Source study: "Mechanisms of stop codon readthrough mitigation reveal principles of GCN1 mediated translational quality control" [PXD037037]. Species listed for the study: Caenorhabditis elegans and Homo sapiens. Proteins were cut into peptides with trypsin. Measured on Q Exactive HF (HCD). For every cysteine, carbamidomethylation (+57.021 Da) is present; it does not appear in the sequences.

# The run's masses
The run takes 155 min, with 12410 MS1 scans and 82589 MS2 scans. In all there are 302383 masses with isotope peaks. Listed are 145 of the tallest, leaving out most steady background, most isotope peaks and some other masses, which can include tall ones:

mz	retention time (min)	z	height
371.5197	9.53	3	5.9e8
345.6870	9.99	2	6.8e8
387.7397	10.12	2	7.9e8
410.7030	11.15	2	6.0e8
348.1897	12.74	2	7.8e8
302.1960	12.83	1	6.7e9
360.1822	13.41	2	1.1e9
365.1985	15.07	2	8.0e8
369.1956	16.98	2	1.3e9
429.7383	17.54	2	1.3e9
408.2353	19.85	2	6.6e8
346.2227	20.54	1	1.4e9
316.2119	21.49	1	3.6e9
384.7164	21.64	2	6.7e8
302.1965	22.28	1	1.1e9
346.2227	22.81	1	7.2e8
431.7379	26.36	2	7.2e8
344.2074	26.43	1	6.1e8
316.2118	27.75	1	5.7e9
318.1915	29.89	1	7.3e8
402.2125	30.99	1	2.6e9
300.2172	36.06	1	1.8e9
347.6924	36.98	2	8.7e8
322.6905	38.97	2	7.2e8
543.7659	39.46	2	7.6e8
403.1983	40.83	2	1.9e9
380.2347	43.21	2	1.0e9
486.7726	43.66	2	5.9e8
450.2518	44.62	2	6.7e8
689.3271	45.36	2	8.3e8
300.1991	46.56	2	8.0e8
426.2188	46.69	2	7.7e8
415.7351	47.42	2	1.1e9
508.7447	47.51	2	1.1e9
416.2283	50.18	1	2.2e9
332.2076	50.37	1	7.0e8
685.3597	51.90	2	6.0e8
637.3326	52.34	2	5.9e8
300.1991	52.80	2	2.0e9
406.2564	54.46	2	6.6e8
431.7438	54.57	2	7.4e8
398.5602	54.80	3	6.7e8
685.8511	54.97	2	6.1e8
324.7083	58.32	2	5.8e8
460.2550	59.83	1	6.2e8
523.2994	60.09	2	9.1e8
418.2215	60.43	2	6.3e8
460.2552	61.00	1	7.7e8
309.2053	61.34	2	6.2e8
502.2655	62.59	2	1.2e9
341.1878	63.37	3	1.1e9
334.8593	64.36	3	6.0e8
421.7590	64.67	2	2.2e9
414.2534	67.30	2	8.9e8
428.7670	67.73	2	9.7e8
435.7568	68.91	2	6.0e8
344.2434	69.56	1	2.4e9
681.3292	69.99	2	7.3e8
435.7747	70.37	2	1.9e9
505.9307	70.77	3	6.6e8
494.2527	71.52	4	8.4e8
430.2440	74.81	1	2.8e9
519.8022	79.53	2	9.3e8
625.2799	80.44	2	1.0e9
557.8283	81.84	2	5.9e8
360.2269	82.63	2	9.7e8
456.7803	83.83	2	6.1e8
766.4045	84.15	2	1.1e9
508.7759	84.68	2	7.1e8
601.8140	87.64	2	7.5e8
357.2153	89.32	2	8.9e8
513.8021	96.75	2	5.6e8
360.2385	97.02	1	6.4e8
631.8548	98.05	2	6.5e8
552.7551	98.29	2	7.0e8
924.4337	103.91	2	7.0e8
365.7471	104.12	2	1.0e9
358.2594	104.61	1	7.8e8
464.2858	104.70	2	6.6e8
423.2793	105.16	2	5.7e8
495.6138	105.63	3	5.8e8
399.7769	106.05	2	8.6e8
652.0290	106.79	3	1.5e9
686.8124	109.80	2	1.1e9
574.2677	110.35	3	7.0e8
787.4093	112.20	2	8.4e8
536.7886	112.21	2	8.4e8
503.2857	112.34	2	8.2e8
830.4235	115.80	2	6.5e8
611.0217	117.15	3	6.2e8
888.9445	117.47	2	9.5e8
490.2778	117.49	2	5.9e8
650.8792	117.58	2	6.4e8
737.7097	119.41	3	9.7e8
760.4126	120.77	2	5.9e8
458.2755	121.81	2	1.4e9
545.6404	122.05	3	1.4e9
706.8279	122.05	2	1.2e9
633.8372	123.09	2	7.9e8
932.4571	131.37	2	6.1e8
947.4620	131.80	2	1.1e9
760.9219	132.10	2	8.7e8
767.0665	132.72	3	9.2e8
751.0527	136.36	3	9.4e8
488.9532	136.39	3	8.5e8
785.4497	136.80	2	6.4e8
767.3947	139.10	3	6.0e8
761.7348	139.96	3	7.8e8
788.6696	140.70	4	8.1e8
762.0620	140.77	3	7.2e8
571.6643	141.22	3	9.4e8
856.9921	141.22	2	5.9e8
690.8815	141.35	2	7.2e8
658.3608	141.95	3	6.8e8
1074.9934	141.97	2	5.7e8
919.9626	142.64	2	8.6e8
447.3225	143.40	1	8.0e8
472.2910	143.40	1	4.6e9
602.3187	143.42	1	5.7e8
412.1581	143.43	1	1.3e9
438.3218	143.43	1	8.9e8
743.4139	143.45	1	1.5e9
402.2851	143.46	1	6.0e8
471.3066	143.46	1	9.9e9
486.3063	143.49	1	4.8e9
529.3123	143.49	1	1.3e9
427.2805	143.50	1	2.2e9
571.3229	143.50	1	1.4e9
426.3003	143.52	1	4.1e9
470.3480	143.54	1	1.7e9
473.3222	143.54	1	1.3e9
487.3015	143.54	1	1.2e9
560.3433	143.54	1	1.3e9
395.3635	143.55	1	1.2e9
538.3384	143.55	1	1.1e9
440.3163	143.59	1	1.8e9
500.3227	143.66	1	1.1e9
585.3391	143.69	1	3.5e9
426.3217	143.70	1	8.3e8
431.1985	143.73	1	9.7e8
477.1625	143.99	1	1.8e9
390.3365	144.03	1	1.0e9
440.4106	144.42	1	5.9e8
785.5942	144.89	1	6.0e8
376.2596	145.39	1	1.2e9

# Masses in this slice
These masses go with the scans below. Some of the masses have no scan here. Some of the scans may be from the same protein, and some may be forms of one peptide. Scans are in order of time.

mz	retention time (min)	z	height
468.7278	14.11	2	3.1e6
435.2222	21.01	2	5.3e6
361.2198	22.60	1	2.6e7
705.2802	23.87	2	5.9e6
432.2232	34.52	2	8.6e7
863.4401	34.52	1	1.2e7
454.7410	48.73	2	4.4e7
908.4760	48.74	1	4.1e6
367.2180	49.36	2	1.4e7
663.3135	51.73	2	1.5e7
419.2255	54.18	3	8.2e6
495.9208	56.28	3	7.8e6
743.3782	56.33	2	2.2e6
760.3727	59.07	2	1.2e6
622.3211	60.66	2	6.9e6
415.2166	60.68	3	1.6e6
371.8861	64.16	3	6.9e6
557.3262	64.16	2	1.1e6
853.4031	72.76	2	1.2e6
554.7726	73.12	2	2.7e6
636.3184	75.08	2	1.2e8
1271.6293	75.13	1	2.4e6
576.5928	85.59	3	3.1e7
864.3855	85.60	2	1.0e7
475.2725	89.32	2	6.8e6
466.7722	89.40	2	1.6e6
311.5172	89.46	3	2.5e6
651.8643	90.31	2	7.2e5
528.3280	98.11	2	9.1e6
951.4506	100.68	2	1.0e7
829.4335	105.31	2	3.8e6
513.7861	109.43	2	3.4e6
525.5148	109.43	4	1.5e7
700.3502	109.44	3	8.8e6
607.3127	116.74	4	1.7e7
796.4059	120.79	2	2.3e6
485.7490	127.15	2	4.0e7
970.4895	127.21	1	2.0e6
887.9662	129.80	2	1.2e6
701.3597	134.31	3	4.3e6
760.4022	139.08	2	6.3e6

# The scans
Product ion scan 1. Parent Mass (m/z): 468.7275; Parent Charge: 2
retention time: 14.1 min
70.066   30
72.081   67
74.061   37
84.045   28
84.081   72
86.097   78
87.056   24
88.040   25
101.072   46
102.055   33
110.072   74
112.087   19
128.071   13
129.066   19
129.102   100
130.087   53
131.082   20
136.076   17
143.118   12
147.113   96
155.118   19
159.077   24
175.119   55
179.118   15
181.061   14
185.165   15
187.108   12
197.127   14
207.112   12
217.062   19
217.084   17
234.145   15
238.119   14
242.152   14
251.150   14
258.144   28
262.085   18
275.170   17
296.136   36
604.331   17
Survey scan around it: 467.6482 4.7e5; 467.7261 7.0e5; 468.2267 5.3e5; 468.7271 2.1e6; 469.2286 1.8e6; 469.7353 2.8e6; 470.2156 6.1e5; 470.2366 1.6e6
Suggested sequence: M(ox)NASEIQK
Certainty: near certain, 99%
Other contenders: none in contention
From: Uncharacterized protein F23B12.7 (F23B12.7, Q19753)
Peak identities:
70.066   30 ?
72.081   67 ?
74.061   37 ?
84.045   28 Imm-E-H2O
84.081   72 Imm-K-NH3
86.097   78 Imm-L/I
87.056   24 Imm-N
88.040   25 ?
101.072   46 Imm-Q
102.055   33 Imm-E
110.072   74 ?
112.087   19 ?
128.071   13 ?
129.066   19 ?
129.102   100 y1-H2O
130.087   53 y1-NH3
131.082   20 ?
136.076   17 ?
143.118   12 ?
147.113   96 y1
155.118   19 ?
159.077   24 ?
175.119   55 ?
179.118   15 ?
181.061   14 ?
185.165   15 ?
187.108   12 ?
197.127   14 ?
207.112   12 ?
217.062   19 ?
217.084   17 ?
234.145   15 ?
238.119   14 ?
242.152   14 ?
251.150   14 ?
258.144   28 y2-NH3
262.085   18 b2
275.170   17 y2
296.136   36 ?
604.331   17 y5

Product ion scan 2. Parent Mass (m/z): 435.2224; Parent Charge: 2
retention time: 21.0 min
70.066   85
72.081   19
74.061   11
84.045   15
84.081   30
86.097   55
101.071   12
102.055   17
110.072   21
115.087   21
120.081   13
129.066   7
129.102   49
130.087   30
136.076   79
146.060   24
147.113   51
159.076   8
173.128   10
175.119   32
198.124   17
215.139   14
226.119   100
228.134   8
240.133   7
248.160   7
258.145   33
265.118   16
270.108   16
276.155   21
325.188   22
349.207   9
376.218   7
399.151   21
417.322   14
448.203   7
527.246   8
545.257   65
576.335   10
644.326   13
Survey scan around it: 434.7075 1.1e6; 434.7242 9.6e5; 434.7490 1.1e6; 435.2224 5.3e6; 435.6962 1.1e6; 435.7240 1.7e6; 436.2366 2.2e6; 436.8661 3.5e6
Suggested sequence: PQVPGDEK
Certainty: near certain, 99%
Other contenders: none in contention
From: Phosphatidylinositol 4-kinase type 2 (CELE_ZC8.6, Q23083)
Peak identities:
70.066   85 Imm-P
72.081   19 Imm-V
74.061   11 ?
84.045   15 Imm-E-H2O
84.081   30 Imm-K-NH3
86.097   55 ?
101.071   12 Imm-Q
102.055   17 Imm-E
110.072   21 ?
115.087   21 ?
120.081   13 ?
129.066   7 ?
129.102   49 y1-H2O
130.087   30 y1-NH3
136.076   79 ?
146.060   24 ?
147.113   51 y1
159.076   8 ?
173.128   10 ?
175.119   32 ?
198.124   17 a2
215.139   14 ?
226.119   100 b2
228.134   8 internal QV
240.133   7 ?
248.160   7 ?
258.145   33 y2-H2O
265.118   16 ?
270.108   16 internal PGD
276.155   21 y2
325.188   22 b3
349.207   9 ?
376.218   7 ?
399.151   21 internal PGDE
417.322   14 ?
448.203   7 y4
527.246   8 y5-H2O
545.257   65 y5
576.335   10 ?
644.326   13 y6

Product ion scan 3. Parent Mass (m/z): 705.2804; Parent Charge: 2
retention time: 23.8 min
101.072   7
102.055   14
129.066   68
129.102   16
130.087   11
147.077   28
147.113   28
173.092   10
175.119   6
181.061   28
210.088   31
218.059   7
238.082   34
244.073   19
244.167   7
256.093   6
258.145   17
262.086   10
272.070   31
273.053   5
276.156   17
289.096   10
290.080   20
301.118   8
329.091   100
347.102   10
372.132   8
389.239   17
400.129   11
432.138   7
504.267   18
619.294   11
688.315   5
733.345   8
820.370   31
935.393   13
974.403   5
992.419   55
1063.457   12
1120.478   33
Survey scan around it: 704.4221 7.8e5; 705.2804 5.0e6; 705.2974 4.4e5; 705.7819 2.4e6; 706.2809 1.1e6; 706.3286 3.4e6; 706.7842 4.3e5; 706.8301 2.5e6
Suggested sequence: ECGAGDSNDDLEK
Certainty: near certain, 99%
Other contenders: none in contention
From: Sodium/potassium-transporting ATPase subunit beta-1 (nkb-1, Q93235)
Peak identities:
101.072   7 internal GA-CO
102.055   14 a1
129.066   68 internal GA
129.102   16 y1-H2O
130.087   11 y1-NH3
147.077   28 ?
147.113   28 y1
173.092   10 ?
175.119   6 ?
181.061   28 ?
210.088   31 ?
218.059   7 internal CG
238.082   34 ?
244.073   19 ?
244.167   7 ?
256.093   6 ?
258.145   17 y2-H2O
262.086   10 a2
272.070   31 b2-H2O
273.053   5 ?
276.156   17 y2
289.096   10 internal CGA
290.080   20 b2
301.118   8 ?
329.091   100 b3-H2O
347.102   10 b3
372.132   8 ?
389.239   17 y3
400.129   11 b4-H2O
432.138   7 internal DSND
504.267   18 y4
619.294   11 y5
688.315   5 ?
733.345   8 ?
820.370   31 y7
935.393   13 y8
974.403   5 y9-H2O
992.419   55 y9
1063.457   12 y10
1120.478   33 y11

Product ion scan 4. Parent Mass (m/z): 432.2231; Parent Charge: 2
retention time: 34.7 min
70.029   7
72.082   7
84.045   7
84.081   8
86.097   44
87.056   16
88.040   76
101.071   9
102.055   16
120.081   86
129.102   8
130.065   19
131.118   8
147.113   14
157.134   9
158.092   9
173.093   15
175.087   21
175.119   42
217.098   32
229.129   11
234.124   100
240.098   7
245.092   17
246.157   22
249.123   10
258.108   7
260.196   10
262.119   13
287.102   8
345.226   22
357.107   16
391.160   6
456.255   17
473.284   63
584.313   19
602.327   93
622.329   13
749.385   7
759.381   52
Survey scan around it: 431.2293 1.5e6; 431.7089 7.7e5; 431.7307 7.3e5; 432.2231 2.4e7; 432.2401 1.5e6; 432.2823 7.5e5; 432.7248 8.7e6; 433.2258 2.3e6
Suggested sequence: NFEQVAR
Certainty: near certain, 99%
Other contenders: none in contention
From: Protein disulfide-isomerase 2 (pdi-2, Q17770)
Peak identities:
70.029   7 ?
72.082   7 Imm-V
84.045   7 Imm-E-H2O
84.081   8 ?
86.097   44 ?
87.056   16 a1
88.040   76 ?
101.071   9 Imm-Q
102.055   16 Imm-E
120.081   86 Imm-F
129.102   8 ?
130.065   19 ?
131.118   8 ?
147.113   14 ?
157.134   9 ?
158.092   9 y1-NH3
173.093   15 ?
175.087   21 ?
175.119   42 y1
217.098   32 ?
229.129   11 y2-NH3
234.124   100 a2
240.098   7 internal EQ-H2O
245.092   17 b2-NH3
246.157   22 y2
249.123   10 ?
258.108   7 internal EQ
260.196   10 ?
262.119   13 b2
287.102   8 ?
345.226   22 y3
357.107   16 ?
391.160   6 b3
456.255   17 y4-NH3
473.284   63 y4
584.313   19 y5-H2O
602.327   93 y5
622.329   13 ?
749.385   7 ?
759.381   52 ?

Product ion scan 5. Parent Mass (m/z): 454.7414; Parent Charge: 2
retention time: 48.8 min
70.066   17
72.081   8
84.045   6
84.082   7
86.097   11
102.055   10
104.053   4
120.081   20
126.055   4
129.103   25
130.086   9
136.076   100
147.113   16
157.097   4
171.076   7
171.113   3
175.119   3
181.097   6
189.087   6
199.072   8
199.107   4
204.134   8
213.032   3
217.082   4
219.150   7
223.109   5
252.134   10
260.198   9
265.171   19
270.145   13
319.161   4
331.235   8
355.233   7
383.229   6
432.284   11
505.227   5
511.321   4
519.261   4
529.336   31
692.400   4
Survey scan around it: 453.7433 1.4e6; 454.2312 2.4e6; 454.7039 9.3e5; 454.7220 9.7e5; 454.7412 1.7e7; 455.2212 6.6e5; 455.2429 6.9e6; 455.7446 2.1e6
Suggested sequence: ESYPTALK
Certainty: near certain, 99%
Other contenders: none in contention
From: ATP synthase F(0) complex subunit B2, mitochondrial (asb-2, Q19126)
Peak identities:
70.066   17 Imm-P
72.081   8 ?
84.045   6 Imm-E-H2O
84.082   7 Imm-K-NH3
86.097   11 Imm-L/I
102.055   10 a1
104.053   4 ?
120.081   20 ?
126.055   4 ?
129.103   25 y1-H2O
130.086   9 y1-NH3
136.076   100 Imm-Y
147.113   16 y1
157.097   4 ?
171.076   7 ?
171.113   3 internal PT-CO
175.119   3 ?
181.097   6 internal PT-H2O
189.087   6 a2
199.072   8 b2-H2O
199.107   4 internal PT
204.134   8 ?
213.032   3 ?
217.082   4 b2
219.150   7 ?
223.109   5 ?
252.134   10 internal PTA-H2O
260.198   9 y2
265.171   19 y5++
270.145   13 internal PTA
319.161   4 ?
331.235   8 y3
355.233   7 ?
383.229   6 internal PTAL
432.284   11 y4
505.227   5 ?
511.321   4 y5-H2O
519.261   4 ?
529.336   31 y5
692.400   4 y6

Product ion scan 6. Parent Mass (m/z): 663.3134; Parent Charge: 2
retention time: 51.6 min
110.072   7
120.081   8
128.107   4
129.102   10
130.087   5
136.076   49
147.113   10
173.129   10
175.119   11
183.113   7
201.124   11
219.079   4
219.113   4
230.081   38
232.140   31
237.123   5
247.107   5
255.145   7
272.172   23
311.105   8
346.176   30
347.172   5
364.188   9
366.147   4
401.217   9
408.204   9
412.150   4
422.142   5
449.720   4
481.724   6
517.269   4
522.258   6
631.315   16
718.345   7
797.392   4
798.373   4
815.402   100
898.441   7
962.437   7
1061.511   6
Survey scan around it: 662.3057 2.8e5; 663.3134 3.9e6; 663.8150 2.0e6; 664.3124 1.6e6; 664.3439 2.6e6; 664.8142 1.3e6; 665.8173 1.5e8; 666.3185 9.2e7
Suggested sequence: VTYM(ox)PSNGIDGR
Certainty: near certain, 99%
Other contenders: none in contention
From: Sodium/potassium-transporting ATPase subunit beta-1 (nkb-1, Q93235)
Peak identities:
110.072   7 ?
120.081   8 ?
128.107   4 ?
129.102   10 ?
130.087   5 ?
136.076   49 Imm-Y
147.113   10 ?
173.129   10 a2
175.119   11 y1
183.113   7 b2-H2O
201.124   11 b2
219.079   4 ?
219.113   4 ?
230.081   38 ?
232.140   31 y2
237.123   5 ?
247.107   5 ?
255.145   7 ?
272.172   23 ?
311.105   8 internal YM(ox)
346.176   30 b3-H2O
347.172   5 y3
364.188   9 b3
366.147   4 ?
401.217   9 ?
408.204   9 y8++
412.150   4 ?
422.142   5 ?
449.720   4 y9-CH4SO++
481.724   6 y9++
517.269   4 y5
522.258   6 ?
631.315   16 y6
718.345   7 y7
797.392   4 y8-H2O
798.373   4 y8-NH3
815.402   100 y8
898.441   7 y9-CH4SO
962.437   7 y9
1061.511   6 ?

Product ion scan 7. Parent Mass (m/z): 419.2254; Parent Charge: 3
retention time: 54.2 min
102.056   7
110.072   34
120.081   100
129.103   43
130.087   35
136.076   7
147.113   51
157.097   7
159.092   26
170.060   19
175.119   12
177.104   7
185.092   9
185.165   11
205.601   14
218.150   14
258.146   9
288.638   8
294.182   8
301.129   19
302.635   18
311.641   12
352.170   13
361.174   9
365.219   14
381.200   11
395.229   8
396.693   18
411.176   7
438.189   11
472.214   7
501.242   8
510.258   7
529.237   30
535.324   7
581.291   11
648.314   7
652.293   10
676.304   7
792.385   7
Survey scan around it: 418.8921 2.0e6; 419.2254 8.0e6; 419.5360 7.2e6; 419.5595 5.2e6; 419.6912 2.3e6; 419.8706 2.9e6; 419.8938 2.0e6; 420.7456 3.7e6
Suggested sequence: HYHPSVAVFAK
Certainty: near certain, 99%
Other contenders: none in contention
From: Uncharacterized protein F23B12.7 (F23B12.7, Q19753)
Peak identities:
102.056   7 ?
110.072   34 Imm-H
120.081   100 Imm-F
129.103   43 y1-H2O
130.087   35 y1-NH3
136.076   7 Imm-Y
147.113   51 y1
157.097   7 internal PS-CO
159.092   26 ?
170.060   19 ?
175.119   12 ?
177.104   7 ?
185.092   9 internal PS
185.165   11 ?
205.601   14 ?
218.150   14 y2
258.146   9 internal SVA
288.638   8 ?
294.182   8 ?
301.129   19 b2
302.635   18 b5-H2O++
311.641   12 b5++
352.170   13 b6-H2O++
361.174   9 b6++
365.219   14 y3
381.200   11 ?
395.229   8 ?
396.693   18 b7++
411.176   7 ?
438.189   11 b3
472.214   7 ?
501.242   8 ?
510.258   7 ?
529.237   30 ?
535.324   7 y5
581.291   11 ?
648.314   7 ?
652.293   10 ?
676.304   7 ?
792.385   7 b7
Probable co-eluting peptide: REEGGFADTFK, 3+, precursor 419.54. Ions: y2 294.18, y3 395.23, b4 472.21, y4 510.26, b5 529.24, y5 581.29, b6 676.30

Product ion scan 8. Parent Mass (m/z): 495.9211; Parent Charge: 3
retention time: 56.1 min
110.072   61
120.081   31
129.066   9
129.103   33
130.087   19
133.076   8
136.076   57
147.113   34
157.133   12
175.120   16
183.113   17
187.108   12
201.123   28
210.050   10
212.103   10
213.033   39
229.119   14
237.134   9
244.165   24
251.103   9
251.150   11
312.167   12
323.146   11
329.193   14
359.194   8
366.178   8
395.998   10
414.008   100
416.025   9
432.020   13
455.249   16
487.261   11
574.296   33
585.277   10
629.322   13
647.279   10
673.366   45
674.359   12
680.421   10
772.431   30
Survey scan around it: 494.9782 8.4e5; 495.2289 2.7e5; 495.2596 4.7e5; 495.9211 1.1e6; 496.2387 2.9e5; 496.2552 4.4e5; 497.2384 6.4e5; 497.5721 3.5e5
Suggested sequence: LDYGQHVVSGTPGR
Certainty: near certain, 99%
Other contenders: none in contention
From: RNA helicase (eif-4a3, Q9BL61)
Peak identities:
110.072   61 Imm-H
120.081   31 ?
129.066   9 ?
129.103   33 ?
130.087   19 ?
133.076   8 ?
136.076   57 Imm-Y
147.113   34 ?
157.133   12 ?
175.120   16 y1
183.113   17 ?
187.108   12 internal VS
201.123   28 a2
210.050   10 ?
212.103   10 ?
213.033   39 ?
229.119   14 b2
237.134   9 internal HV
244.165   24 ?
251.103   9 ?
251.150   11 ?
312.167   12 y3-NH3
323.146   11 internal GQH
329.193   14 y3
359.194   8 ?
366.178   8 ?
395.998   10 ?
414.008   100 ?
416.025   9 ?
432.020   13 ?
455.249   16 y9++
487.261   11 y5
574.296   33 y6
585.277   10 ?
629.322   13 y12++
647.279   10 ?
673.366   45 y7
674.359   12 ?
680.421   10 ?
772.431   30 y8

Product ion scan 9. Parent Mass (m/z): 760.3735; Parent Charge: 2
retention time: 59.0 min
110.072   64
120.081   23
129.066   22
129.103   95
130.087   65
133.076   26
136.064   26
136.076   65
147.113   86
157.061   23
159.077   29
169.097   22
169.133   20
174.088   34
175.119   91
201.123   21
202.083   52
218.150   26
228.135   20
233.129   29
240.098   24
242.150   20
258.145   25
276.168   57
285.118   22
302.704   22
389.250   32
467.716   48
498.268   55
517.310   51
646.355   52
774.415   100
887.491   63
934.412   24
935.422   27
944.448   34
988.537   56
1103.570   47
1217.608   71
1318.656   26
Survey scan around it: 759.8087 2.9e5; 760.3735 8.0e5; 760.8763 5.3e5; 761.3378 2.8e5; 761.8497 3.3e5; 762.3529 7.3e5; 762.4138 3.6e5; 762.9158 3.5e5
Suggested sequence: NSTNDTIQEQITR
Certainty: near certain, 99%
Other contenders: none in contention
From: CCR4-NOT transcription complex subunit let-711 (let-711, Q20937)
Peak identities:
110.072   64 ?
120.081   23 ?
129.066   22 ?
129.103   95 ?
130.087   65 ?
133.076   26 ?
136.064   26 ?
136.076   65 ?
147.113   86 ?
157.061   23 ?
159.077   29 ?
169.097   22 ?
169.133   20 ?
174.088   34 a2
175.119   91 y1
201.123   21 ?
202.083   52 b2
218.150   26 ?
228.135   20 ?
233.129   29 ?
240.098   24 ?
242.150   20 internal IQ
258.145   25 ?
276.168   57 y2
285.118   22 b3-H2O
302.704   22 ?
389.250   32 y3
467.716   48 ?
498.268   55 ?
517.310   51 y4
646.355   52 y5
774.415   100 y6
887.491   63 y7
934.412   24 ?
935.422   27 ?
944.448   34 ?
988.537   56 y8
1103.570   47 y9
1217.608   71 y10
1318.656   26 y11

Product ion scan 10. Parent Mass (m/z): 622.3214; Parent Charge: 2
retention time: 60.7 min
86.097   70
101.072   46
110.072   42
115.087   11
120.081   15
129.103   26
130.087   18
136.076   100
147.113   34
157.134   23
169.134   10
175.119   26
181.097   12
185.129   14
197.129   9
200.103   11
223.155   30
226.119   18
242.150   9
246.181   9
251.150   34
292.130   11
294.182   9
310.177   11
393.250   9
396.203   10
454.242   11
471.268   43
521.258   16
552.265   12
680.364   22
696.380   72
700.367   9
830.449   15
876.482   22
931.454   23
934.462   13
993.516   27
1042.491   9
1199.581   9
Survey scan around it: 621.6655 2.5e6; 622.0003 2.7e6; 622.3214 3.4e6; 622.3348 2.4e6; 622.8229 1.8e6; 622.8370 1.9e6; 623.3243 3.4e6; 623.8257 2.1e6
Suggested sequence: IAQGSSGSYFVK
Certainty: near certain, 99%
Other contenders: none in contention
From: Phosphatidylinositol 4-kinase type 2 (CELE_ZC8.6, Q23083)
Peak identities:
86.097   70 Imm-L/I
101.072   46 Imm-Q
110.072   42 ?
115.087   11 ?
120.081   15 Imm-F
129.103   26 y1-H2O
130.087   18 y1-NH3
136.076   100 Imm-Y
147.113   34 y1
157.134   23 a2
169.134   10 ?
175.119   26 ?
181.097   12 ?
185.129   14 b2
197.129   9 ?
200.103   11 ?
223.155   30 ?
226.119   18 ?
242.150   9 ?
246.181   9 y2
251.150   34 ?
292.130   11 ?
294.182   9 ?
310.177   11 ?
393.250   9 y3
396.203   10 ?
454.242   11 ?
471.268   43 ?
521.258   16 y10-H2O++
552.265   12 ?
680.364   22 ?
696.380   72 ?
700.367   9 y6
830.449   15 ?
876.482   22 ?
931.454   23 y9
934.462   13 ?
993.516   27 ?
1042.491   9 y10-NH3
1199.581   9 ?

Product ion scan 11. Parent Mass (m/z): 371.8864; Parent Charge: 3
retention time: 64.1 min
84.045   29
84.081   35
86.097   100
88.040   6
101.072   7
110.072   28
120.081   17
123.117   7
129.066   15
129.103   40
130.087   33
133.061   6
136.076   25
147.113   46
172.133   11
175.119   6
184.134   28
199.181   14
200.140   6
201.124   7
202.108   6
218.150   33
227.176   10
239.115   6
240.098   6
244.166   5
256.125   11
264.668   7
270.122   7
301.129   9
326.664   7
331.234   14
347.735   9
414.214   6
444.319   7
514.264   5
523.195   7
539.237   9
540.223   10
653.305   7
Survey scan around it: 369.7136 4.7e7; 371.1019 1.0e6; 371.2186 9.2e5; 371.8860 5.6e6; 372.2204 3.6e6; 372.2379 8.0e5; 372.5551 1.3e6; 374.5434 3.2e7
Suggested sequence: QQYHLIIAK
Certainty: near certain, 99%
Other contenders: none in contention
From: DOMON domain-containing protein (C13B4.1, A0A486WXC8)
Peak identities:
84.045   29 Imm-Q-NH3
84.081   35 Imm-K-NH3
86.097   100 Imm-L/I
88.040   6 ?
101.072   7 a1
110.072   28 Imm-H
120.081   17 ?
123.117   7 ?
129.066   15 ?
129.103   40 y1-H2O
130.087   33 y1-NH3
133.061   6 ?
136.076   25 Imm-Y
147.113   46 y1
172.133   11 ?
175.119   6 ?
184.134   28 ?
199.181   14 internal LI-CO
200.140   6 y2-H2O
201.124   7 y2-NH3
202.108   6 ?
218.150   33 y2
227.176   10 internal LI
239.115   6 b2-H2O
240.098   6 b2-NH3
244.166   5 ?
256.125   11 ?
264.668   7 ?
270.122   7 b4-H2O++
301.129   9 internal YH
326.664   7 b5-H2O++
331.234   14 y3
347.735   9 y6++
414.214   6 internal YHL
444.319   7 y4
514.264   5 ?
523.195   7 ?
539.237   9 b4-H2O
540.223   10 b4-NH3
653.305   7 b5-NH3

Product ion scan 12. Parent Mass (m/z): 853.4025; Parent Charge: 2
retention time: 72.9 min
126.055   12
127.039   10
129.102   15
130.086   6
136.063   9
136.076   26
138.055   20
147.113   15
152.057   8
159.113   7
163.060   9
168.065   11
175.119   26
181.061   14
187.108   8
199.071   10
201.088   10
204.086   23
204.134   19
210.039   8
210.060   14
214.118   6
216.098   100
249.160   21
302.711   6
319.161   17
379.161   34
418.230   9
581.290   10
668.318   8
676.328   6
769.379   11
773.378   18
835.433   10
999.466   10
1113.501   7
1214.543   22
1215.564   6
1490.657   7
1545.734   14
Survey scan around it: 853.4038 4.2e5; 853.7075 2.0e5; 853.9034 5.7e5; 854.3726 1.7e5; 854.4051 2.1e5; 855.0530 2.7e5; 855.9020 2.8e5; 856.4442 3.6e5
Suggested sequence: SQYITNTETSYVDGK
Certainty: near certain, 99%
Other contenders: none in contention
From: DOMON domain-containing protein (C13B4.1, A0A486WXC8)
Peak identities:
126.055   12 ?
127.039   10 ?
129.102   15 y1-H2O
130.086   6 y1-NH3
136.063   9 ?
136.076   26 Imm-Y
138.055   20 ?
147.113   15 y1
152.057   8 ?
159.113   7 ?
163.060   9 ?
168.065   11 ?
175.119   26 ?
181.061   14 ?
187.108   8 y2-NH3
199.071   10 b2-NH3
201.088   10 ?
204.086   23 ?
204.134   19 y2
210.039   8 ?
210.060   14 ?
214.118   6 ?
216.098   100 b2
249.160   21 ?
302.711   6 ?
319.161   17 y3
379.161   34 b3
418.230   9 y4
581.290   10 y5
668.318   8 y6
676.328   6 ?
769.379   11 y7
773.378   18 ?
835.433   10 ?
999.466   10 y9
1113.501   7 y10
1214.543   22 y11
1215.564   6 ?
1490.657   7 ?
1545.734   14 ?

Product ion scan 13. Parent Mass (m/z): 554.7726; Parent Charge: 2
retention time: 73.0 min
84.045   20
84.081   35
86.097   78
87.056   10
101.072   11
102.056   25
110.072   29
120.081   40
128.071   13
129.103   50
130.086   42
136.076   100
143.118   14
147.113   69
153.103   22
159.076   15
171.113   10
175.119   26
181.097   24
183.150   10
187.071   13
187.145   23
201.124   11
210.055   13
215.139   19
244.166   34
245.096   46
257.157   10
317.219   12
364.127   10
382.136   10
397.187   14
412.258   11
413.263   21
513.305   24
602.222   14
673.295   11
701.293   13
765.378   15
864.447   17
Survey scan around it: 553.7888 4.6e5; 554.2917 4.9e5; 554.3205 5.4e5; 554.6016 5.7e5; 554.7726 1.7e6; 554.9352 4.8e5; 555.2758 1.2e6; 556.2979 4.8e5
Suggested sequence: no peptide assigned

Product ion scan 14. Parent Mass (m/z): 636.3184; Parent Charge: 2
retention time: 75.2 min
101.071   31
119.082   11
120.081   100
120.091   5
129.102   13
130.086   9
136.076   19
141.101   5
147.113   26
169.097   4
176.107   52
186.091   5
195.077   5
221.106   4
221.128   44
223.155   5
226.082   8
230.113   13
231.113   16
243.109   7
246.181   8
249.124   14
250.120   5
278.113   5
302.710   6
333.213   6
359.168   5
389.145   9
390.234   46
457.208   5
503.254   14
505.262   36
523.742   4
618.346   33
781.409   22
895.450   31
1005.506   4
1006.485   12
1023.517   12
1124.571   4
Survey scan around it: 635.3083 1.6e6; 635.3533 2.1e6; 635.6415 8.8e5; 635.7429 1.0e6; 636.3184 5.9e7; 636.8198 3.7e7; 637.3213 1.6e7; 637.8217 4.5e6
Suggested sequence: FTQNYLDGSVK
Certainty: near certain, 99%
Other contenders: none in contention
From: Protein disulfide-isomerase 2 (pdi-2, Q17770)
Peak identities:
101.071   31 Imm-Q
119.082   11 ?
120.081   100 Imm-F
120.091   5 ?
129.102   13 y1-H2O
130.086   9 y1-NH3
136.076   19 Imm-Y
141.101   5 ?
147.113   26 y1
169.097   4 ?
176.107   52 ?
186.091   5 ?
195.077   5 ?
221.106   4 ?
221.128   44 a2
223.155   5 ?
226.082   8 ?
230.113   13 internal TQ
231.113   16 b2-H2O
243.109   7 internal QN
246.181   8 y2
249.124   14 b2
250.120   5 internal NY-CO
278.113   5 internal NY
302.710   6 ?
333.213   6 y3
359.168   5 b3-H2O
389.145   9 ?
390.234   46 y4
457.208   5 ?
503.254   14 y9-H2O++
505.262   36 y5
523.742   4 ?
618.346   33 y6
781.409   22 y7
895.450   31 y8
1005.506   4 y9-H2O
1006.485   12 y9-NH3
1023.517   12 y9
1124.571   4 ?

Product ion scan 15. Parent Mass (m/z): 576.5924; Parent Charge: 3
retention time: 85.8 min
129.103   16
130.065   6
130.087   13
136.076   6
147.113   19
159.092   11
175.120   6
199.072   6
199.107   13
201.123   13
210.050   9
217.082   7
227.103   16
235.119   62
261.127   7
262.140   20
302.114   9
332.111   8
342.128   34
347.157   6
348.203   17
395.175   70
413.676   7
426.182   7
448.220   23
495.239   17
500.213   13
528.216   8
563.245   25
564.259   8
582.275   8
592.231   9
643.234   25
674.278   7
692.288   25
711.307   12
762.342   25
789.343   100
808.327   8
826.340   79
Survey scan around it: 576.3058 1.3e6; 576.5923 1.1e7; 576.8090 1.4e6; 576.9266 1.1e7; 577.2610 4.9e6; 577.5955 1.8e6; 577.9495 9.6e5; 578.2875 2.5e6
Suggested sequence: PHLM(ox)SEDIPEDWDK
Certainty: near certain, 99%
Other contenders: none in contention
From: Protein disulfide-isomerase 2 (pdi-2, Q17770)
Peak identities:
129.103   16 y1-H2O
130.065   6 ?
130.087   13 y1-NH3
136.076   6 ?
147.113   19 y1
159.092   11 Imm-W
175.120   6 ?
199.072   6 internal SE-H2O
199.107   13 internal PE-CO
201.123   13 ?
210.050   9 ?
217.082   7 internal SE
227.103   16 internal PE
235.119   62 b2
261.127   7 internal LM(ox)
262.140   20 y2
302.114   9 internal DW
332.111   8 internal SED
342.128   34 internal PED
347.157   6 b6-H2O++
348.203   17 b3
395.175   70 y6++
413.676   7 b7++
426.182   7 ?
448.220   23 y3
495.239   17 b4
500.213   13 ?
528.216   8 ?
563.245   25 y4
564.259   8 b5-H2O
582.275   8 b5
592.231   9 ?
643.234   25 internal PEDWD
674.278   7 y5-H2O
692.288   25 y5
711.307   12 b6
762.342   25 b7-CH4SO
789.343   100 y6
808.327   8 b7-H2O
826.340   79 b7

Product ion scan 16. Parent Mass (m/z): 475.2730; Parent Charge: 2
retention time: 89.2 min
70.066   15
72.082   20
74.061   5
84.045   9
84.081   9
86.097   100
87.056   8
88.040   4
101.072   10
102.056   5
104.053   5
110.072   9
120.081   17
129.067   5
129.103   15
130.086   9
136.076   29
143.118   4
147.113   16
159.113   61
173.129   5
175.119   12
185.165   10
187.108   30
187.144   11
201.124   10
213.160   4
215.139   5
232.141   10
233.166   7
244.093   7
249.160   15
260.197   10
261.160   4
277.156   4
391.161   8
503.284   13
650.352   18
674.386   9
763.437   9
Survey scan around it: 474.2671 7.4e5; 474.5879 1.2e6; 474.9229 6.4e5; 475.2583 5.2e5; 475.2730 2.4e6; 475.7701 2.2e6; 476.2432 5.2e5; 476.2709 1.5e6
Suggested sequence: SVIFGGEIK
Certainty: near certain, 99%
Other contenders: none in contention
From: Protein disulfide-isomerase 2 (pdi-2, Q17770)
Peak identities:
70.066   15 ?
72.082   20 Imm-V
74.061   5 ?
84.045   9 Imm-E-H2O
84.081   9 Imm-K-NH3
86.097   100 Imm-L/I
87.056   8 ?
88.040   4 ?
101.072   10 ?
102.056   5 Imm-E
104.053   5 ?
110.072   9 ?
120.081   17 Imm-F
129.067   5 ?
129.103   15 y1-H2O
130.086   9 y1-NH3
136.076   29 ?
143.118   4 ?
147.113   16 y1
159.113   61 a2
173.129   5 ?
175.119   12 ?
185.165   10 internal VI-CO
187.108   30 b2
187.144   11 ?
201.124   10 ?
213.160   4 internal VI
215.139   5 ?
232.141   10 ?
233.166   7 internal IF-CO
244.093   7 internal GGE
249.160   15 ?
260.197   10 y2
261.160   4 internal IF
277.156   4 ?
391.161   8 internal FGGE
503.284   13 y5
650.352   18 y6
674.386   9 ?
763.437   9 y7

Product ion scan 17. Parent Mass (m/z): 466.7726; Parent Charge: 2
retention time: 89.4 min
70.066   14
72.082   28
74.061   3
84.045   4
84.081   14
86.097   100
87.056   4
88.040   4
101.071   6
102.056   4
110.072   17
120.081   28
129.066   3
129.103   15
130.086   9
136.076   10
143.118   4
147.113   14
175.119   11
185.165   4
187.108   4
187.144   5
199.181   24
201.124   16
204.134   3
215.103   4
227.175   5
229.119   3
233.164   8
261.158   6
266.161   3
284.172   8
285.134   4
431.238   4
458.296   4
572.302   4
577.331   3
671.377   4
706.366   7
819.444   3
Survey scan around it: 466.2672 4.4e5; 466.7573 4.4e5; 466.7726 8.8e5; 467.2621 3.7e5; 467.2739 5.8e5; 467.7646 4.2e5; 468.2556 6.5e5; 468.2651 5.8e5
Suggested sequence: LLFQFHK
Certainty: very likely, 95%
Other contenders: none in contention
From: Uncharacterized protein F23B12.7 (F23B12.7, Q19753)
Peak identities:
70.066   14 ?
72.082   28 ?
74.061   3 ?
84.045   4 Imm-Q-NH3
84.081   14 Imm-K-NH3
86.097   100 Imm-L/I
87.056   4 ?
88.040   4 ?
101.071   6 Imm-Q
102.056   4 ?
110.072   17 Imm-H
120.081   28 Imm-F
129.066   3 ?
129.103   15 y1-H2O
130.086   9 y1-NH3
136.076   10 ?
143.118   4 ?
147.113   14 y1
175.119   11 ?
185.165   4 ?
187.108   4 ?
187.144   5 ?
199.181   24 a2
201.124   16 ?
204.134   3 ?
215.103   4 ?
227.175   5 b2
229.119   3 ?
233.164   8 internal LF-CO
261.158   6 internal LF
266.161   3 y2-H2O
284.172   8 y2
285.134   4 internal FH
431.238   4 y3
458.296   4 ?
572.302   4 ?
577.331   3 ?
671.377   4 ?
706.366   7 y5
819.444   3 y6

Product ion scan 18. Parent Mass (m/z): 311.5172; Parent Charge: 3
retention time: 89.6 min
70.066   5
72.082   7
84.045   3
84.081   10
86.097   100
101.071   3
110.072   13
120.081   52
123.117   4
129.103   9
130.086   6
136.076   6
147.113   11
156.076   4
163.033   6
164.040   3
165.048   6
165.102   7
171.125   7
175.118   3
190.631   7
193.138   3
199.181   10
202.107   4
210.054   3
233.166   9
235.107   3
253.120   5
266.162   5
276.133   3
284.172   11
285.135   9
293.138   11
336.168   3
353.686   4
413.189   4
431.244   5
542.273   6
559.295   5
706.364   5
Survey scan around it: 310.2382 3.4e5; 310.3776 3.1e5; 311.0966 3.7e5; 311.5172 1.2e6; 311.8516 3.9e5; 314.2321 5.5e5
The same neutral mass as scan 17, in a different charge state and at about the same time. Recurring here: that scan's y1, y2, y3 and y5.
Suggested sequence: LLFQFHK
Certainty: near certain, 99%
Other contenders: none in contention
From: Uncharacterized protein F23B12.7 (F23B12.7, Q19753)
Peak identities:
70.066   5 ?
72.082   7 ?
84.045   3 Imm-Q-NH3
84.081   10 Imm-K-NH3
86.097   100 Imm-L/I
101.071   3 Imm-Q
110.072   13 Imm-H
120.081   52 Imm-F
123.117   4 ?
129.103   9 y1-H2O
130.086   6 y1-NH3
136.076   6 ?
147.113   11 y1
156.076   4 ?
163.033   6 ?
164.040   3 ?
165.048   6 ?
165.102   7 ?
171.125   7 ?
175.118   3 ?
190.631   7 ?
193.138   3 ?
199.181   10 a2
202.107   4 ?
210.054   3 ?
233.166   9 ?
235.107   3 ?
253.120   5 ?
266.162   5 y2-H2O
276.133   3 internal FQ
284.172   11 y2
285.135   9 internal FH
293.138   11 ?
336.168   3 ?
353.686   4 y5++
413.189   4 internal QFH
431.244   5 y3
542.273   6 y4-NH3
559.295   5 y4
706.364   5 y5

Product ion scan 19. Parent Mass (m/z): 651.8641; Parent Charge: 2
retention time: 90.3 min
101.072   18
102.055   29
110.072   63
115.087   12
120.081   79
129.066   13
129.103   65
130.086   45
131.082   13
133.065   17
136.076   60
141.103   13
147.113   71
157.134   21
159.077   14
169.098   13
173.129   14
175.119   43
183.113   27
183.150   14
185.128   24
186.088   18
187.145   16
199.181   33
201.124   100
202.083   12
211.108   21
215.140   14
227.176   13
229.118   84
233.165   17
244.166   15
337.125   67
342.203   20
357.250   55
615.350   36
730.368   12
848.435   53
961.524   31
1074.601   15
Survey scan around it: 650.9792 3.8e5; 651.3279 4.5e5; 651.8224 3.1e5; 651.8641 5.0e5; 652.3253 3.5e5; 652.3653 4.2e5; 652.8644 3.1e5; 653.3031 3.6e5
Suggested sequence: EVIISSTTDPIK
Certainty: very likely, 90%
Other contenders: none in contention
From: CCR4-NOT transcription complex subunit let-711 (let-711, Q20937)
Peak identities:
101.072   18 ?
102.055   29 a1
110.072   63 ?
115.087   12 ?
120.081   79 ?
129.066   13 ?
129.103   65 y1-H2O
130.086   45 y1-NH3
131.082   13 ?
133.065   17 ?
136.076   60 ?
141.103   13 ?
147.113   71 y1
157.134   21 ?
159.077   14 ?
169.098   13 ?
173.129   14 ?
175.119   43 ?
183.113   27 ?
183.150   14 ?
185.128   24 ?
186.088   18 ?
187.145   16 ?
199.181   33 internal II-CO
201.124   100 a2
202.083   12 ?
211.108   21 b2-H2O
215.140   14 ?
227.176   13 internal II
229.118   84 b2
233.165   17 ?
244.166   15 ?
337.125   67 ?
342.203   20 b3
357.250   55 y3
615.350   36 ?
730.368   12 ?
848.435   53 y8
961.524   31 y9
1074.601   15 y10

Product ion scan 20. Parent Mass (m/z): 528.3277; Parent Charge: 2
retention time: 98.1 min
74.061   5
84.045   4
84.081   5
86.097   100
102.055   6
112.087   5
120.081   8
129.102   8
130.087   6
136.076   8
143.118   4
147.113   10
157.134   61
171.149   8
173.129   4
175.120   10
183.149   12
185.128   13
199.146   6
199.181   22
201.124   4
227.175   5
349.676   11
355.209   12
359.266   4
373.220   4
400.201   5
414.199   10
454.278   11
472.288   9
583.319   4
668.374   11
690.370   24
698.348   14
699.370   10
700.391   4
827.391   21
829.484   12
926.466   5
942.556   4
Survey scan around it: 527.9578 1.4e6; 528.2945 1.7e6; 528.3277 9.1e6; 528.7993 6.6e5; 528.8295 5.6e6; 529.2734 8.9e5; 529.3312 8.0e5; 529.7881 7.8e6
Suggested sequence: ILGQDGILVK
Certainty: likely, 65%
Other contenders: none in contention
From: Uncharacterized protein F23B12.7 (F23B12.7, Q19753), if the peptide is right
Peak identities:
74.061   5 ?
84.045   4 Imm-Q-NH3
84.081   5 Imm-K-NH3
86.097   100 Imm-L/I
102.055   6 ?
112.087   5 ?
120.081   8 ?
129.102   8 y1-H2O
130.087   6 y1-NH3
136.076   8 ?
143.118   4 ?
147.113   10 y1
157.134   61 ?
171.149   8 ?
173.129   4 ?
175.120   10 ?
183.149   12 ?
185.128   13 ?
199.146   6 ?
199.181   22 a2
201.124   4 ?
227.175   5 b2
349.676   11 ?
355.209   12 ?
359.266   4 y3
373.220   4 ?
400.201   5 ?
414.199   10 internal LGQD
454.278   11 ?
472.288   9 ?
583.319   4 ?
668.374   11 ?
690.370   24 ?
698.348   14 ?
699.370   10 ?
700.391   4 ?
827.391   21 ?
829.484   12 y8
926.466   5 ?
942.556   4 y9

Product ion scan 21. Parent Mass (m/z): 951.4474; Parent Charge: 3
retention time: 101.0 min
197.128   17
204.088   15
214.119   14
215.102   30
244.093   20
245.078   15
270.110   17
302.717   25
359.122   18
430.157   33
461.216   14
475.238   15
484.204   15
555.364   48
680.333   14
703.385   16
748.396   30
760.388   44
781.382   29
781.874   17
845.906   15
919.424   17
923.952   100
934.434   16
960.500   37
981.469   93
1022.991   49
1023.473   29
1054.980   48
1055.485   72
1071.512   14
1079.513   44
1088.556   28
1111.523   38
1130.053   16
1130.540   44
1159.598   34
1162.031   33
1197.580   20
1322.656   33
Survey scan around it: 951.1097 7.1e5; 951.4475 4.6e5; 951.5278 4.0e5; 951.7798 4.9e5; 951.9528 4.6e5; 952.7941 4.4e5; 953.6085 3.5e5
Suggested sequence: VDENATLM(ox)N(deam)GVETTGPARDDVPETFR selected as M+1
Certainty: very likely, 90%
Other contenders: none in contention
From: Sodium/potassium-transporting ATPase subunit beta-1 (nkb-1, Q93235)
Peak identities:
197.128   17 ?
204.088   15 ?
214.119   14 ?
215.102   30 b2
244.093   20 ?
245.078   15 ?
270.110   17 ?
302.717   25 ?
359.122   18 internal DEN
430.157   33 internal DENA
461.216   14 ?
475.238   15 ?
484.204   15 ?
555.364   48 ?
680.333   14 y12++
703.385   16 ?
748.396   30 y6
760.388   44 ?
781.382   29 y14++
781.874   17 ?
845.906   15 y15++
919.424   17 ?
923.952   100 y17++
934.434   16 ?
960.500   37 ?
981.469   93 y18++
1022.991   49 ?
1023.473   29 ?
1054.980   48 y19++
1055.485   72 y19++ 13C
1071.512   14 ?
1079.513   44 ?
1088.556   28 ?
1111.523   38 y20++
1130.053   16 y21-CH4SO++
1130.540   44 ?
1159.598   34 ?
1162.031   33 y21++
1197.580   20 y22++
1322.656   33 ?

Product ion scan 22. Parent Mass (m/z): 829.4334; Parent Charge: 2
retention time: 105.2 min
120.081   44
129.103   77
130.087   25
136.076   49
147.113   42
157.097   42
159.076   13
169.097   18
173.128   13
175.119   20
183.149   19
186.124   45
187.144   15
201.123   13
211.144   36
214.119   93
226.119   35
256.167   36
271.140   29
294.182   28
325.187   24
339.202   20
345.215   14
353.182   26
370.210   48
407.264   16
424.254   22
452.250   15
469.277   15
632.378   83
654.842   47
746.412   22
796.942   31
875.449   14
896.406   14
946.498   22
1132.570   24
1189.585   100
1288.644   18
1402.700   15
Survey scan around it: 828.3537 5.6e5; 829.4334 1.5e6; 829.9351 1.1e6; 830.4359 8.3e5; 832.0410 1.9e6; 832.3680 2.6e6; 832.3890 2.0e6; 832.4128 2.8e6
Suggested sequence: GVVNVGGEAENPQIFK
Certainty: near certain, 99%
Other contenders: none in contention
From: DOMON domain-containing protein (C13B4.1, A0A486WXC8)
Peak identities:
120.081   44 Imm-F
129.103   77 a2
130.087   25 y1-NH3
136.076   49 ?
147.113   42 y1
157.097   42 b2
159.076   13 ?
169.097   18 ?
173.128   13 ?
175.119   20 ?
183.149   19 ?
186.124   45 internal VN-CO
187.144   15 ?
201.123   13 ?
211.144   36 ?
214.119   93 internal VN
226.119   35 internal PQ
256.167   36 b3
271.140   29 internal NVG
294.182   28 y2
325.187   24 ?
339.202   20 internal PQI
345.215   14 ?
353.182   26 b4-NH3
370.210   48 b4
407.264   16 y3
424.254   22 ?
452.250   15 b5-NH3
469.277   15 b5
632.378   83 y5
654.842   47 ?
746.412   22 y6
796.942   31 ?
875.449   14 y7
896.406   14 ?
946.498   22 y8
1132.570   24 y10
1189.585   100 y11
1288.644   18 y12
1402.700   15 y13

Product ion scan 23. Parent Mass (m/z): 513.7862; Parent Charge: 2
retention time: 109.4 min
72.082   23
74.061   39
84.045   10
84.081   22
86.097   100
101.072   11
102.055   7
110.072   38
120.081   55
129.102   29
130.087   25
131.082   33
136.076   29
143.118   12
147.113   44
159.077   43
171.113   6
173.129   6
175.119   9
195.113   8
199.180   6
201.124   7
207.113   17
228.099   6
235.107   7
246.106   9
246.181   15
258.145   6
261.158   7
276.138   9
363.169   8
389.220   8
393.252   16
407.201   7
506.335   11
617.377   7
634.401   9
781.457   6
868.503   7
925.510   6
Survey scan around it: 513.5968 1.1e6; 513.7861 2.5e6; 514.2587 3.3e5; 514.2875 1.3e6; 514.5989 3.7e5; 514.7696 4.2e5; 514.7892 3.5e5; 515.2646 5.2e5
Suggested sequence: TGSFQLFVK
Certainty: near certain, 99%
Other contenders: none in contention
From: Phosphatidylinositol 4-kinase type 2 (CELE_ZC8.6, Q23083)
Peak identities:
72.082   23 Imm-V
74.061   39 a1
84.045   10 Imm-Q-NH3
84.081   22 Imm-K-NH3
86.097   100 Imm-L/I
101.072   11 Imm-Q
102.055   7 ?
110.072   38 ?
120.081   55 Imm-F
129.102   29 y1-H2O
130.087   25 y1-NH3
131.082   33 a2
136.076   29 ?
143.118   12 ?
147.113   44 y1
159.077   43 b2
171.113   6 ?
173.129   6 ?
175.119   9 ?
195.113   8 ?
199.180   6 ?
201.124   7 ?
207.113   17 internal SF-CO
228.099   6 b3-H2O
235.107   7 internal SF
246.106   9 b3
246.181   15 y2
258.145   6 ?
261.158   7 internal LF
276.138   9 ?
363.169   8 internal SFQ
389.220   8 internal FQL
393.252   16 y3
407.201   7 ?
506.335   11 y4
617.377   7 y5-NH3
634.401   9 y5
781.457   6 y6
868.503   7 y7
925.510   6 y8

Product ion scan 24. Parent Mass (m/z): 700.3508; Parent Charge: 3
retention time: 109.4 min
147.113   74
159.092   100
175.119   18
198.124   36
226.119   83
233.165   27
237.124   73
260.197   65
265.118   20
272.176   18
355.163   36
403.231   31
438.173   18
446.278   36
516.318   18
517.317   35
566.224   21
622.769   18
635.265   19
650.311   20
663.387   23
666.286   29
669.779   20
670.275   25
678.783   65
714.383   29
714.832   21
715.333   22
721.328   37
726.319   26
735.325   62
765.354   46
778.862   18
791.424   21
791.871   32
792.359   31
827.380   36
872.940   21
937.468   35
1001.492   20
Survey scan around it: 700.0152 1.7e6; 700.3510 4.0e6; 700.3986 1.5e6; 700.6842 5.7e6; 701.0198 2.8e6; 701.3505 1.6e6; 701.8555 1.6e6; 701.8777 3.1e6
Suggested sequence: PQEYNGGRDHDSIIAWLK
Certainty: near certain, 99%
Other contenders: none in contention
From: Protein disulfide-isomerase 2 (pdi-2, Q17770)
Peak identities:
147.113   74 y1
159.092   100 Imm-W
175.119   18 ?
198.124   36 a2
226.119   83 b2
233.165   27 ?
237.124   73 ?
260.197   65 y2
265.118   20 ?
272.176   18 ?
355.163   36 b3
403.231   31 ?
438.173   18 ?
446.278   36 y3
516.318   18 ?
517.317   35 y4
566.224   21 ?
622.769   18 ?
635.265   19 b11++
650.311   20 ?
663.387   23 ?
666.286   29 ?
669.779   20 b12-H2O++
670.275   25 b12-NH3++
678.783   65 b12++
714.383   29 ?
714.832   21 ?
715.333   22 ?
721.328   37 ?
726.319   26 b13-H2O++
735.325   62 b13++
765.354   46 ?
778.862   18 ?
791.424   21 y14++
791.871   32 b14++
792.359   31 ?
827.380   36 b15++
872.940   21 y15++
937.468   35 y16++
1001.492   20 y17++

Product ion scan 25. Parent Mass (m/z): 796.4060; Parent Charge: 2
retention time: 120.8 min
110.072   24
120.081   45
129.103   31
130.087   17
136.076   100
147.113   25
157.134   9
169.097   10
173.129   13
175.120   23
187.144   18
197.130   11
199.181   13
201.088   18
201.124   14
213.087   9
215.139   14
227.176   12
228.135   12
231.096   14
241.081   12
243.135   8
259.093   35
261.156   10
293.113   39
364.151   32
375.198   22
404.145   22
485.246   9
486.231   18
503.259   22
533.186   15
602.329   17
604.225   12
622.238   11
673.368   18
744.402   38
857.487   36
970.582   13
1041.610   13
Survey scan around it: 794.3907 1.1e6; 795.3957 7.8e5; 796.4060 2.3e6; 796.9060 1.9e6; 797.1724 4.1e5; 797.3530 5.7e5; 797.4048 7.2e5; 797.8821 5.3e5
Suggested sequence: EEYEAIIAAVQNNK
Certainty: near certain, 99%
Other contenders: none in contention
From: Ubiquitin-fold modifier-conjugating enzyme 1 (ufc-1, Q03598)
Peak identities:
110.072   24 ?
120.081   45 ?
129.103   31 y1-H2O
130.087   17 y1-NH3
136.076   100 Imm-Y
147.113   25 y1
157.134   9 ?
169.097   10 ?
173.129   13 ?
175.120   23 ?
187.144   18 ?
197.130   11 ?
199.181   13 internal II-CO
201.088   18 internal EA
201.124   14 ?
213.087   9 ?
215.139   14 ?
227.176   12 internal II
228.135   12 internal VQ
231.096   14 a2
241.081   12 b2-H2O
243.135   8 ?
259.093   35 b2
261.156   10 y2
293.113   39 internal EY
364.151   32 internal YEA
375.198   22 y3
404.145   22 b3-H2O
485.246   9 y4-H2O
486.231   18 y4-NH3
503.259   22 y4
533.186   15 b4-H2O
602.329   17 y5
604.225   12 b5-H2O
622.238   11 b5
673.368   18 y6
744.402   38 y7
857.487   36 y8
970.582   13 y9
1041.610   13 y10

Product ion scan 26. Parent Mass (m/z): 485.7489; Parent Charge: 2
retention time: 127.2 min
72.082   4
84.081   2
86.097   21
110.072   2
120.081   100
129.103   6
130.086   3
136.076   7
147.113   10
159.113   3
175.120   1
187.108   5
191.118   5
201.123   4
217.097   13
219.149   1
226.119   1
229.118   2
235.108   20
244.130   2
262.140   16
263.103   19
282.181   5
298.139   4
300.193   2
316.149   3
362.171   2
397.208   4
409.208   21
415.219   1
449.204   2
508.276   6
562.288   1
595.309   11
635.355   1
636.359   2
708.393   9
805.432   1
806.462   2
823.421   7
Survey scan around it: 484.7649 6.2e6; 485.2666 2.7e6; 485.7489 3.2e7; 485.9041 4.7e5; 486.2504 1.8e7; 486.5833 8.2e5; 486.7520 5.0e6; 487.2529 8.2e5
Suggested sequence: FDLSVFDK
Certainty: near certain, 99%
Other contenders: none in contention
From: Sodium/potassium-transporting ATPase subunit beta-1 (nkb-1, Q93235)
Peak identities:
72.082   4 Imm-V
84.081   2 Imm-K-NH3
86.097   21 Imm-L/I
110.072   2 ?
120.081   100 Imm-F
129.103   6 y1-H2O
130.086   3 y1-NH3
136.076   7 ?
147.113   10 y1
159.113   3 internal SV-CO
175.120   1 ?
187.108   5 internal SV
191.118   5 ?
201.123   4 internal LS
217.097   13 ?
219.149   1 ?
226.119   1 ?
229.118   2 internal DL
235.108   20 a2
244.130   2 y2-H2O
262.140   16 y2
263.103   19 b2
282.181   5 internal LSV-H2O
298.139   4 internal DLS-H2O
300.193   2 internal LSV
316.149   3 internal DLS
362.171   2 internal VFD
397.208   4 ?
409.208   21 y3
415.219   1 internal DLSV
449.204   2 internal SVFD
508.276   6 y4
562.288   1 b5
595.309   11 y5
635.355   1 ?
636.359   2 ?
708.393   9 y6
805.432   1 ?
806.462   2 ?
823.421   7 y7

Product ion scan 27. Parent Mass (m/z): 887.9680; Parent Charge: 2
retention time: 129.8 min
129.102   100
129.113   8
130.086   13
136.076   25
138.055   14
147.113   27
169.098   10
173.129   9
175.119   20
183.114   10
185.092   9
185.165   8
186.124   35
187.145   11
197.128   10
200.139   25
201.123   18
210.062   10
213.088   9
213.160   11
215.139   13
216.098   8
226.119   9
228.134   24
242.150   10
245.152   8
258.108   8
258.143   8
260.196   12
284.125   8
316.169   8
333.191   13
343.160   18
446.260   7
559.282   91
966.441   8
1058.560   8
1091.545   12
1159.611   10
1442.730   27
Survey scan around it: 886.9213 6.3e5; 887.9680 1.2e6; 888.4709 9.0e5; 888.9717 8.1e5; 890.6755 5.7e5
Suggested sequence: FGKPDATEQEIIDALK
Certainty: very likely, 90%
Other contenders: none in contention
From: p-GlycoProtein related (pgp-5, Q17645)
Peak identities:
129.102   100 y1-H2O
129.113   8 ?
130.086   13 y1-NH3
136.076   25 ?
138.055   14 ?
147.113   27 y1
169.098   10 ?
173.129   9 ?
175.119   20 ?
183.114   10 ?
185.092   9 ?
185.165   8 ?
186.124   35 ?
187.145   11 ?
197.128   10 ?
200.139   25 ?
201.123   18 ?
210.062   10 ?
213.088   9 ?
213.160   11 ?
215.139   13 ?
216.098   8 ?
226.119   9 ?
228.134   24 ?
242.150   10 ?
245.152   8 ?
258.108   8 ?
258.143   8 ?
260.196   12 y2
284.125   8 ?
316.169   8 b3-NH3
333.191   13 b3
343.160   18 ?
446.260   7 y4
559.282   91 ?
966.441   8 ?
1058.560   8 y9
1091.545   12 ?
1159.611   10 y10
1442.730   27 y13

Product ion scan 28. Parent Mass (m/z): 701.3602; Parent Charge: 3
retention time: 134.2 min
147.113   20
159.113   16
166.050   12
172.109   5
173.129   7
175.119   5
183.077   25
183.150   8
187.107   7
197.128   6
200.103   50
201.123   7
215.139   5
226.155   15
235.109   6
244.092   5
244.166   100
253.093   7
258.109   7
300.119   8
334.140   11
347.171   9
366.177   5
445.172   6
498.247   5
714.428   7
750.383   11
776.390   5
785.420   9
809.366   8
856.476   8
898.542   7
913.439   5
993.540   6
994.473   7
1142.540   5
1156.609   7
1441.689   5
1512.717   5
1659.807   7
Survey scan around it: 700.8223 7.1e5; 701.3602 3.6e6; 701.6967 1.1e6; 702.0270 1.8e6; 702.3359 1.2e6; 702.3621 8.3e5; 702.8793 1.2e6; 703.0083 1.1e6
Suggested sequence: AQFADALTQYHAAIELDPK
Certainty: very likely, 90%
Other contenders: none in contention
From: J domain-containing protein (dnj-7, P91189)
Peak identities:
147.113   20 y1
159.113   16 ?
166.050   12 ?
172.109   5 a2
173.129   7 ?
175.119   5 ?
183.077   25 b2-NH3
183.150   8 ?
187.107   7 ?
197.128   6 internal LT-H2O
200.103   50 b2
201.123   7 ?
215.139   5 internal LT
226.155   15 y2-H2O
235.109   6 ?
244.092   5 ?
244.166   100 y2
253.093   7 ?
258.109   7 internal ADA
300.119   8 ?
334.140   11 internal FAD
347.171   9 b3
366.177   5 ?
445.172   6 ?
498.247   5 ?
714.428   7 ?
750.383   11 ?
776.390   5 ?
785.420   9 y14++
809.366   8 ?
856.476   8 y8
898.542   7 ?
913.439   5 ?
993.540   6 y9
994.473   7 ?
1142.540   5 ?
1156.609   7 y10
1441.689   5 ?
1512.717   5 ?
1659.807   7 ?

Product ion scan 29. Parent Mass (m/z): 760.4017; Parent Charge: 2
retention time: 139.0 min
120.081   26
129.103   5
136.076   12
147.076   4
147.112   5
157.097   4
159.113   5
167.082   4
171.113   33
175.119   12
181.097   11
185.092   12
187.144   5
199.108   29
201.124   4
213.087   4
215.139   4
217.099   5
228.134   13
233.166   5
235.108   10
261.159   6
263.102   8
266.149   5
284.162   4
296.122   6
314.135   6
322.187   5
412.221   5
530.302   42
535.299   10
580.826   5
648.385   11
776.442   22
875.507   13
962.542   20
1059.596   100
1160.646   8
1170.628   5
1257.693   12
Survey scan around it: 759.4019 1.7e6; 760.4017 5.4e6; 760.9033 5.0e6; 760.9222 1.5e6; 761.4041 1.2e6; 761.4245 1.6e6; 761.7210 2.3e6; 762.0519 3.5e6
Suggested sequence: FDPTPSVQLNVFR
Certainty: near certain, 99%
Other contenders: none in contention
From: J domain-containing protein (dnj-7, P91189)
Peak identities:
120.081   26 Imm-F
129.103   5 ?
136.076   12 ?
147.076   4 ?
147.112   5 ?
157.097   4 internal PS-CO
159.113   5 ?
167.082   4 internal PS-H2O
171.113   33 internal PT-CO
175.119   12 y1
181.097   11 internal PT-H2O
185.092   12 internal PS
187.144   5 ?
199.108   29 internal PT
201.124   4 ?
213.087   4 internal DP
215.139   4 ?
217.099   5 ?
228.134   13 internal VQ
233.166   5 ?
235.108   10 a2
261.159   6 ?
263.102   8 b2
266.149   5 internal PSV-H2O
284.162   4 internal PSV
296.122   6 internal DPT-H2O
314.135   6 internal DPT
322.187   5 y2
412.221   5 internal PSVQ
530.302   42 y9++
535.299   10 y4
580.826   5 y10++
648.385   11 y5
776.442   22 y6
875.507   13 y7
962.542   20 y8
1059.596   100 y9
1160.646   8 y10
1170.628   5 ?
1257.693   12 y11

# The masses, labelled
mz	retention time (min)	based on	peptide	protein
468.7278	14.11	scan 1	M(ox)NASEIQK	F23B12.7
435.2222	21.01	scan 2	PQVPGDEK	Phosphatidylinositol 4-kinase type 2 (Q23083)
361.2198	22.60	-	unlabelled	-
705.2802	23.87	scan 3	ECGAGDSNDDLEK	nkb-1
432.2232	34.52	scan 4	NFEQVAR	pdi-2
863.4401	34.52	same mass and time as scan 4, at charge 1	NFEQVAR	pdi-2
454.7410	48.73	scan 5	ESYPTALK	asb-2
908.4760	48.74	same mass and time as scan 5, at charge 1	ESYPTALK	asb-2
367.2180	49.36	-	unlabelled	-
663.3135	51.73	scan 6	VTYM(ox)PSNGIDGR	nkb-1
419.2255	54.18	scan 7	HYHPSVAVFAK	F23B12.7
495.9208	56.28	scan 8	LDYGQHVVSGTPGR	eif-4a3
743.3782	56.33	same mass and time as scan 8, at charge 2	LDYGQHVVSGTPGR	eif-4a3
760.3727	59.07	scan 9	NSTNDTIQEQITR	let-711
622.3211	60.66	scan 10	IAQGSSGSYFVK	Phosphatidylinositol 4-kinase type 2 (Q23083)
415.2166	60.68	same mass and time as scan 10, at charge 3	IAQGSSGSYFVK	Phosphatidylinositol 4-kinase type 2 (Q23083)
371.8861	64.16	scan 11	QQYHLIIAK	C13B4.1
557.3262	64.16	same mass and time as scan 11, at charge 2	QQYHLIIAK	C13B4.1
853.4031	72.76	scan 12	SQYITNTETSYVDGK	C13B4.1
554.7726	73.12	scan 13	unlabelled	-
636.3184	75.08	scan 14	FTQNYLDGSVK	pdi-2
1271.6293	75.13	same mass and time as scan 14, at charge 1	FTQNYLDGSVK	pdi-2
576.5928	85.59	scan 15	PHLM(ox)SEDIPEDWDK	pdi-2
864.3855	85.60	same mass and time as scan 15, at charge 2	PHLM(ox)SEDIPEDWDK	pdi-2
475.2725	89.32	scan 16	SVIFGGEIK	pdi-2
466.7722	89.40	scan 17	LLFQFHK	F23B12.7
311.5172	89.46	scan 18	LLFQFHK	F23B12.7
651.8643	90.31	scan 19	EVIISSTTDPIK	let-711
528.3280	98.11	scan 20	ILGQDGILVK (uncertain)	F23B12.7, if the peptide is right
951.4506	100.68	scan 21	VDENATLM(ox)N(deam)GVETTGPARDDVPETFR selected as M+1	nkb-1
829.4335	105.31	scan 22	GVVNVGGEAENPQIFK	C13B4.1
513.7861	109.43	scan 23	TGSFQLFVK	Phosphatidylinositol 4-kinase type 2 (Q23083)
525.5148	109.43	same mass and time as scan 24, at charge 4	PQEYNGGRDHDSIIAWLK	pdi-2
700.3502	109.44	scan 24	PQEYNGGRDHDSIIAWLK	pdi-2
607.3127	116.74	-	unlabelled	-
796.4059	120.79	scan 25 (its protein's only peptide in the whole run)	EEYEAIIAAVQNNK	ufc-1 (rests on one peptide)
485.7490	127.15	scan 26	FDLSVFDK	nkb-1
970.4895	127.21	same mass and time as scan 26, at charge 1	FDLSVFDK	nkb-1
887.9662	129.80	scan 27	FGKPDATEQEIIDALK	pgp-5
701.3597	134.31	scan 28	AQFADALTQYHAAIELDPK	dnj-7
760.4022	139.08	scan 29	FDPTPSVQLNVFR	dnj-7

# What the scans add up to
- Scans 1, 7, 17 and 18: 3 peptides of Uncharacterized protein F23B12.7 (F23B12.7, Q19753). These scans cover residues 118-125, 448-454 and 657-667 of its 953 residues. Scan 20 may belong here too.
- Scans 2, 10 and 23: 3 peptides of Phosphatidylinositol 4-kinase type 2 (CELE_ZC8.6, Q23083). These scans cover residues 130-141, 257-265 and 346-353 of its 593 residues.
- Scans 3, 6, 21 and 26: 4 peptides of Sodium/potassium-transporting ATPase subunit beta-1 (nkb-1, Q93235). These scans cover residues 5-30, 146-158, 167-174 and 242-253 of its 320 residues.
- Scans 4, 14, 15, 16 and 24: 5 peptides of Protein disulfide-isomerase 2 (pdi-2, Q17770). These scans cover residues 109-126, 242-250, 338-362 and 372-378 of its 493 residues.
- Scans 9 and 19: 2 peptides of CCR4-NOT transcription complex subunit let-711 (let-711, Q20937). These scans cover residues 256-267 and 2540-2552 of its 2641 residues.
- Scans 11, 12 and 22: 3 peptides of DOMON domain-containing protein (C13B4.1, A0A486WXC8). These scans cover residues 319-334, 681-695 and 719-727 of its 1025 residues.
- Scans 28 and 29: 2 peptides of J domain-containing protein (dnj-7, P91189). These scans cover residues 40-58 and 283-295 of its 491 residues.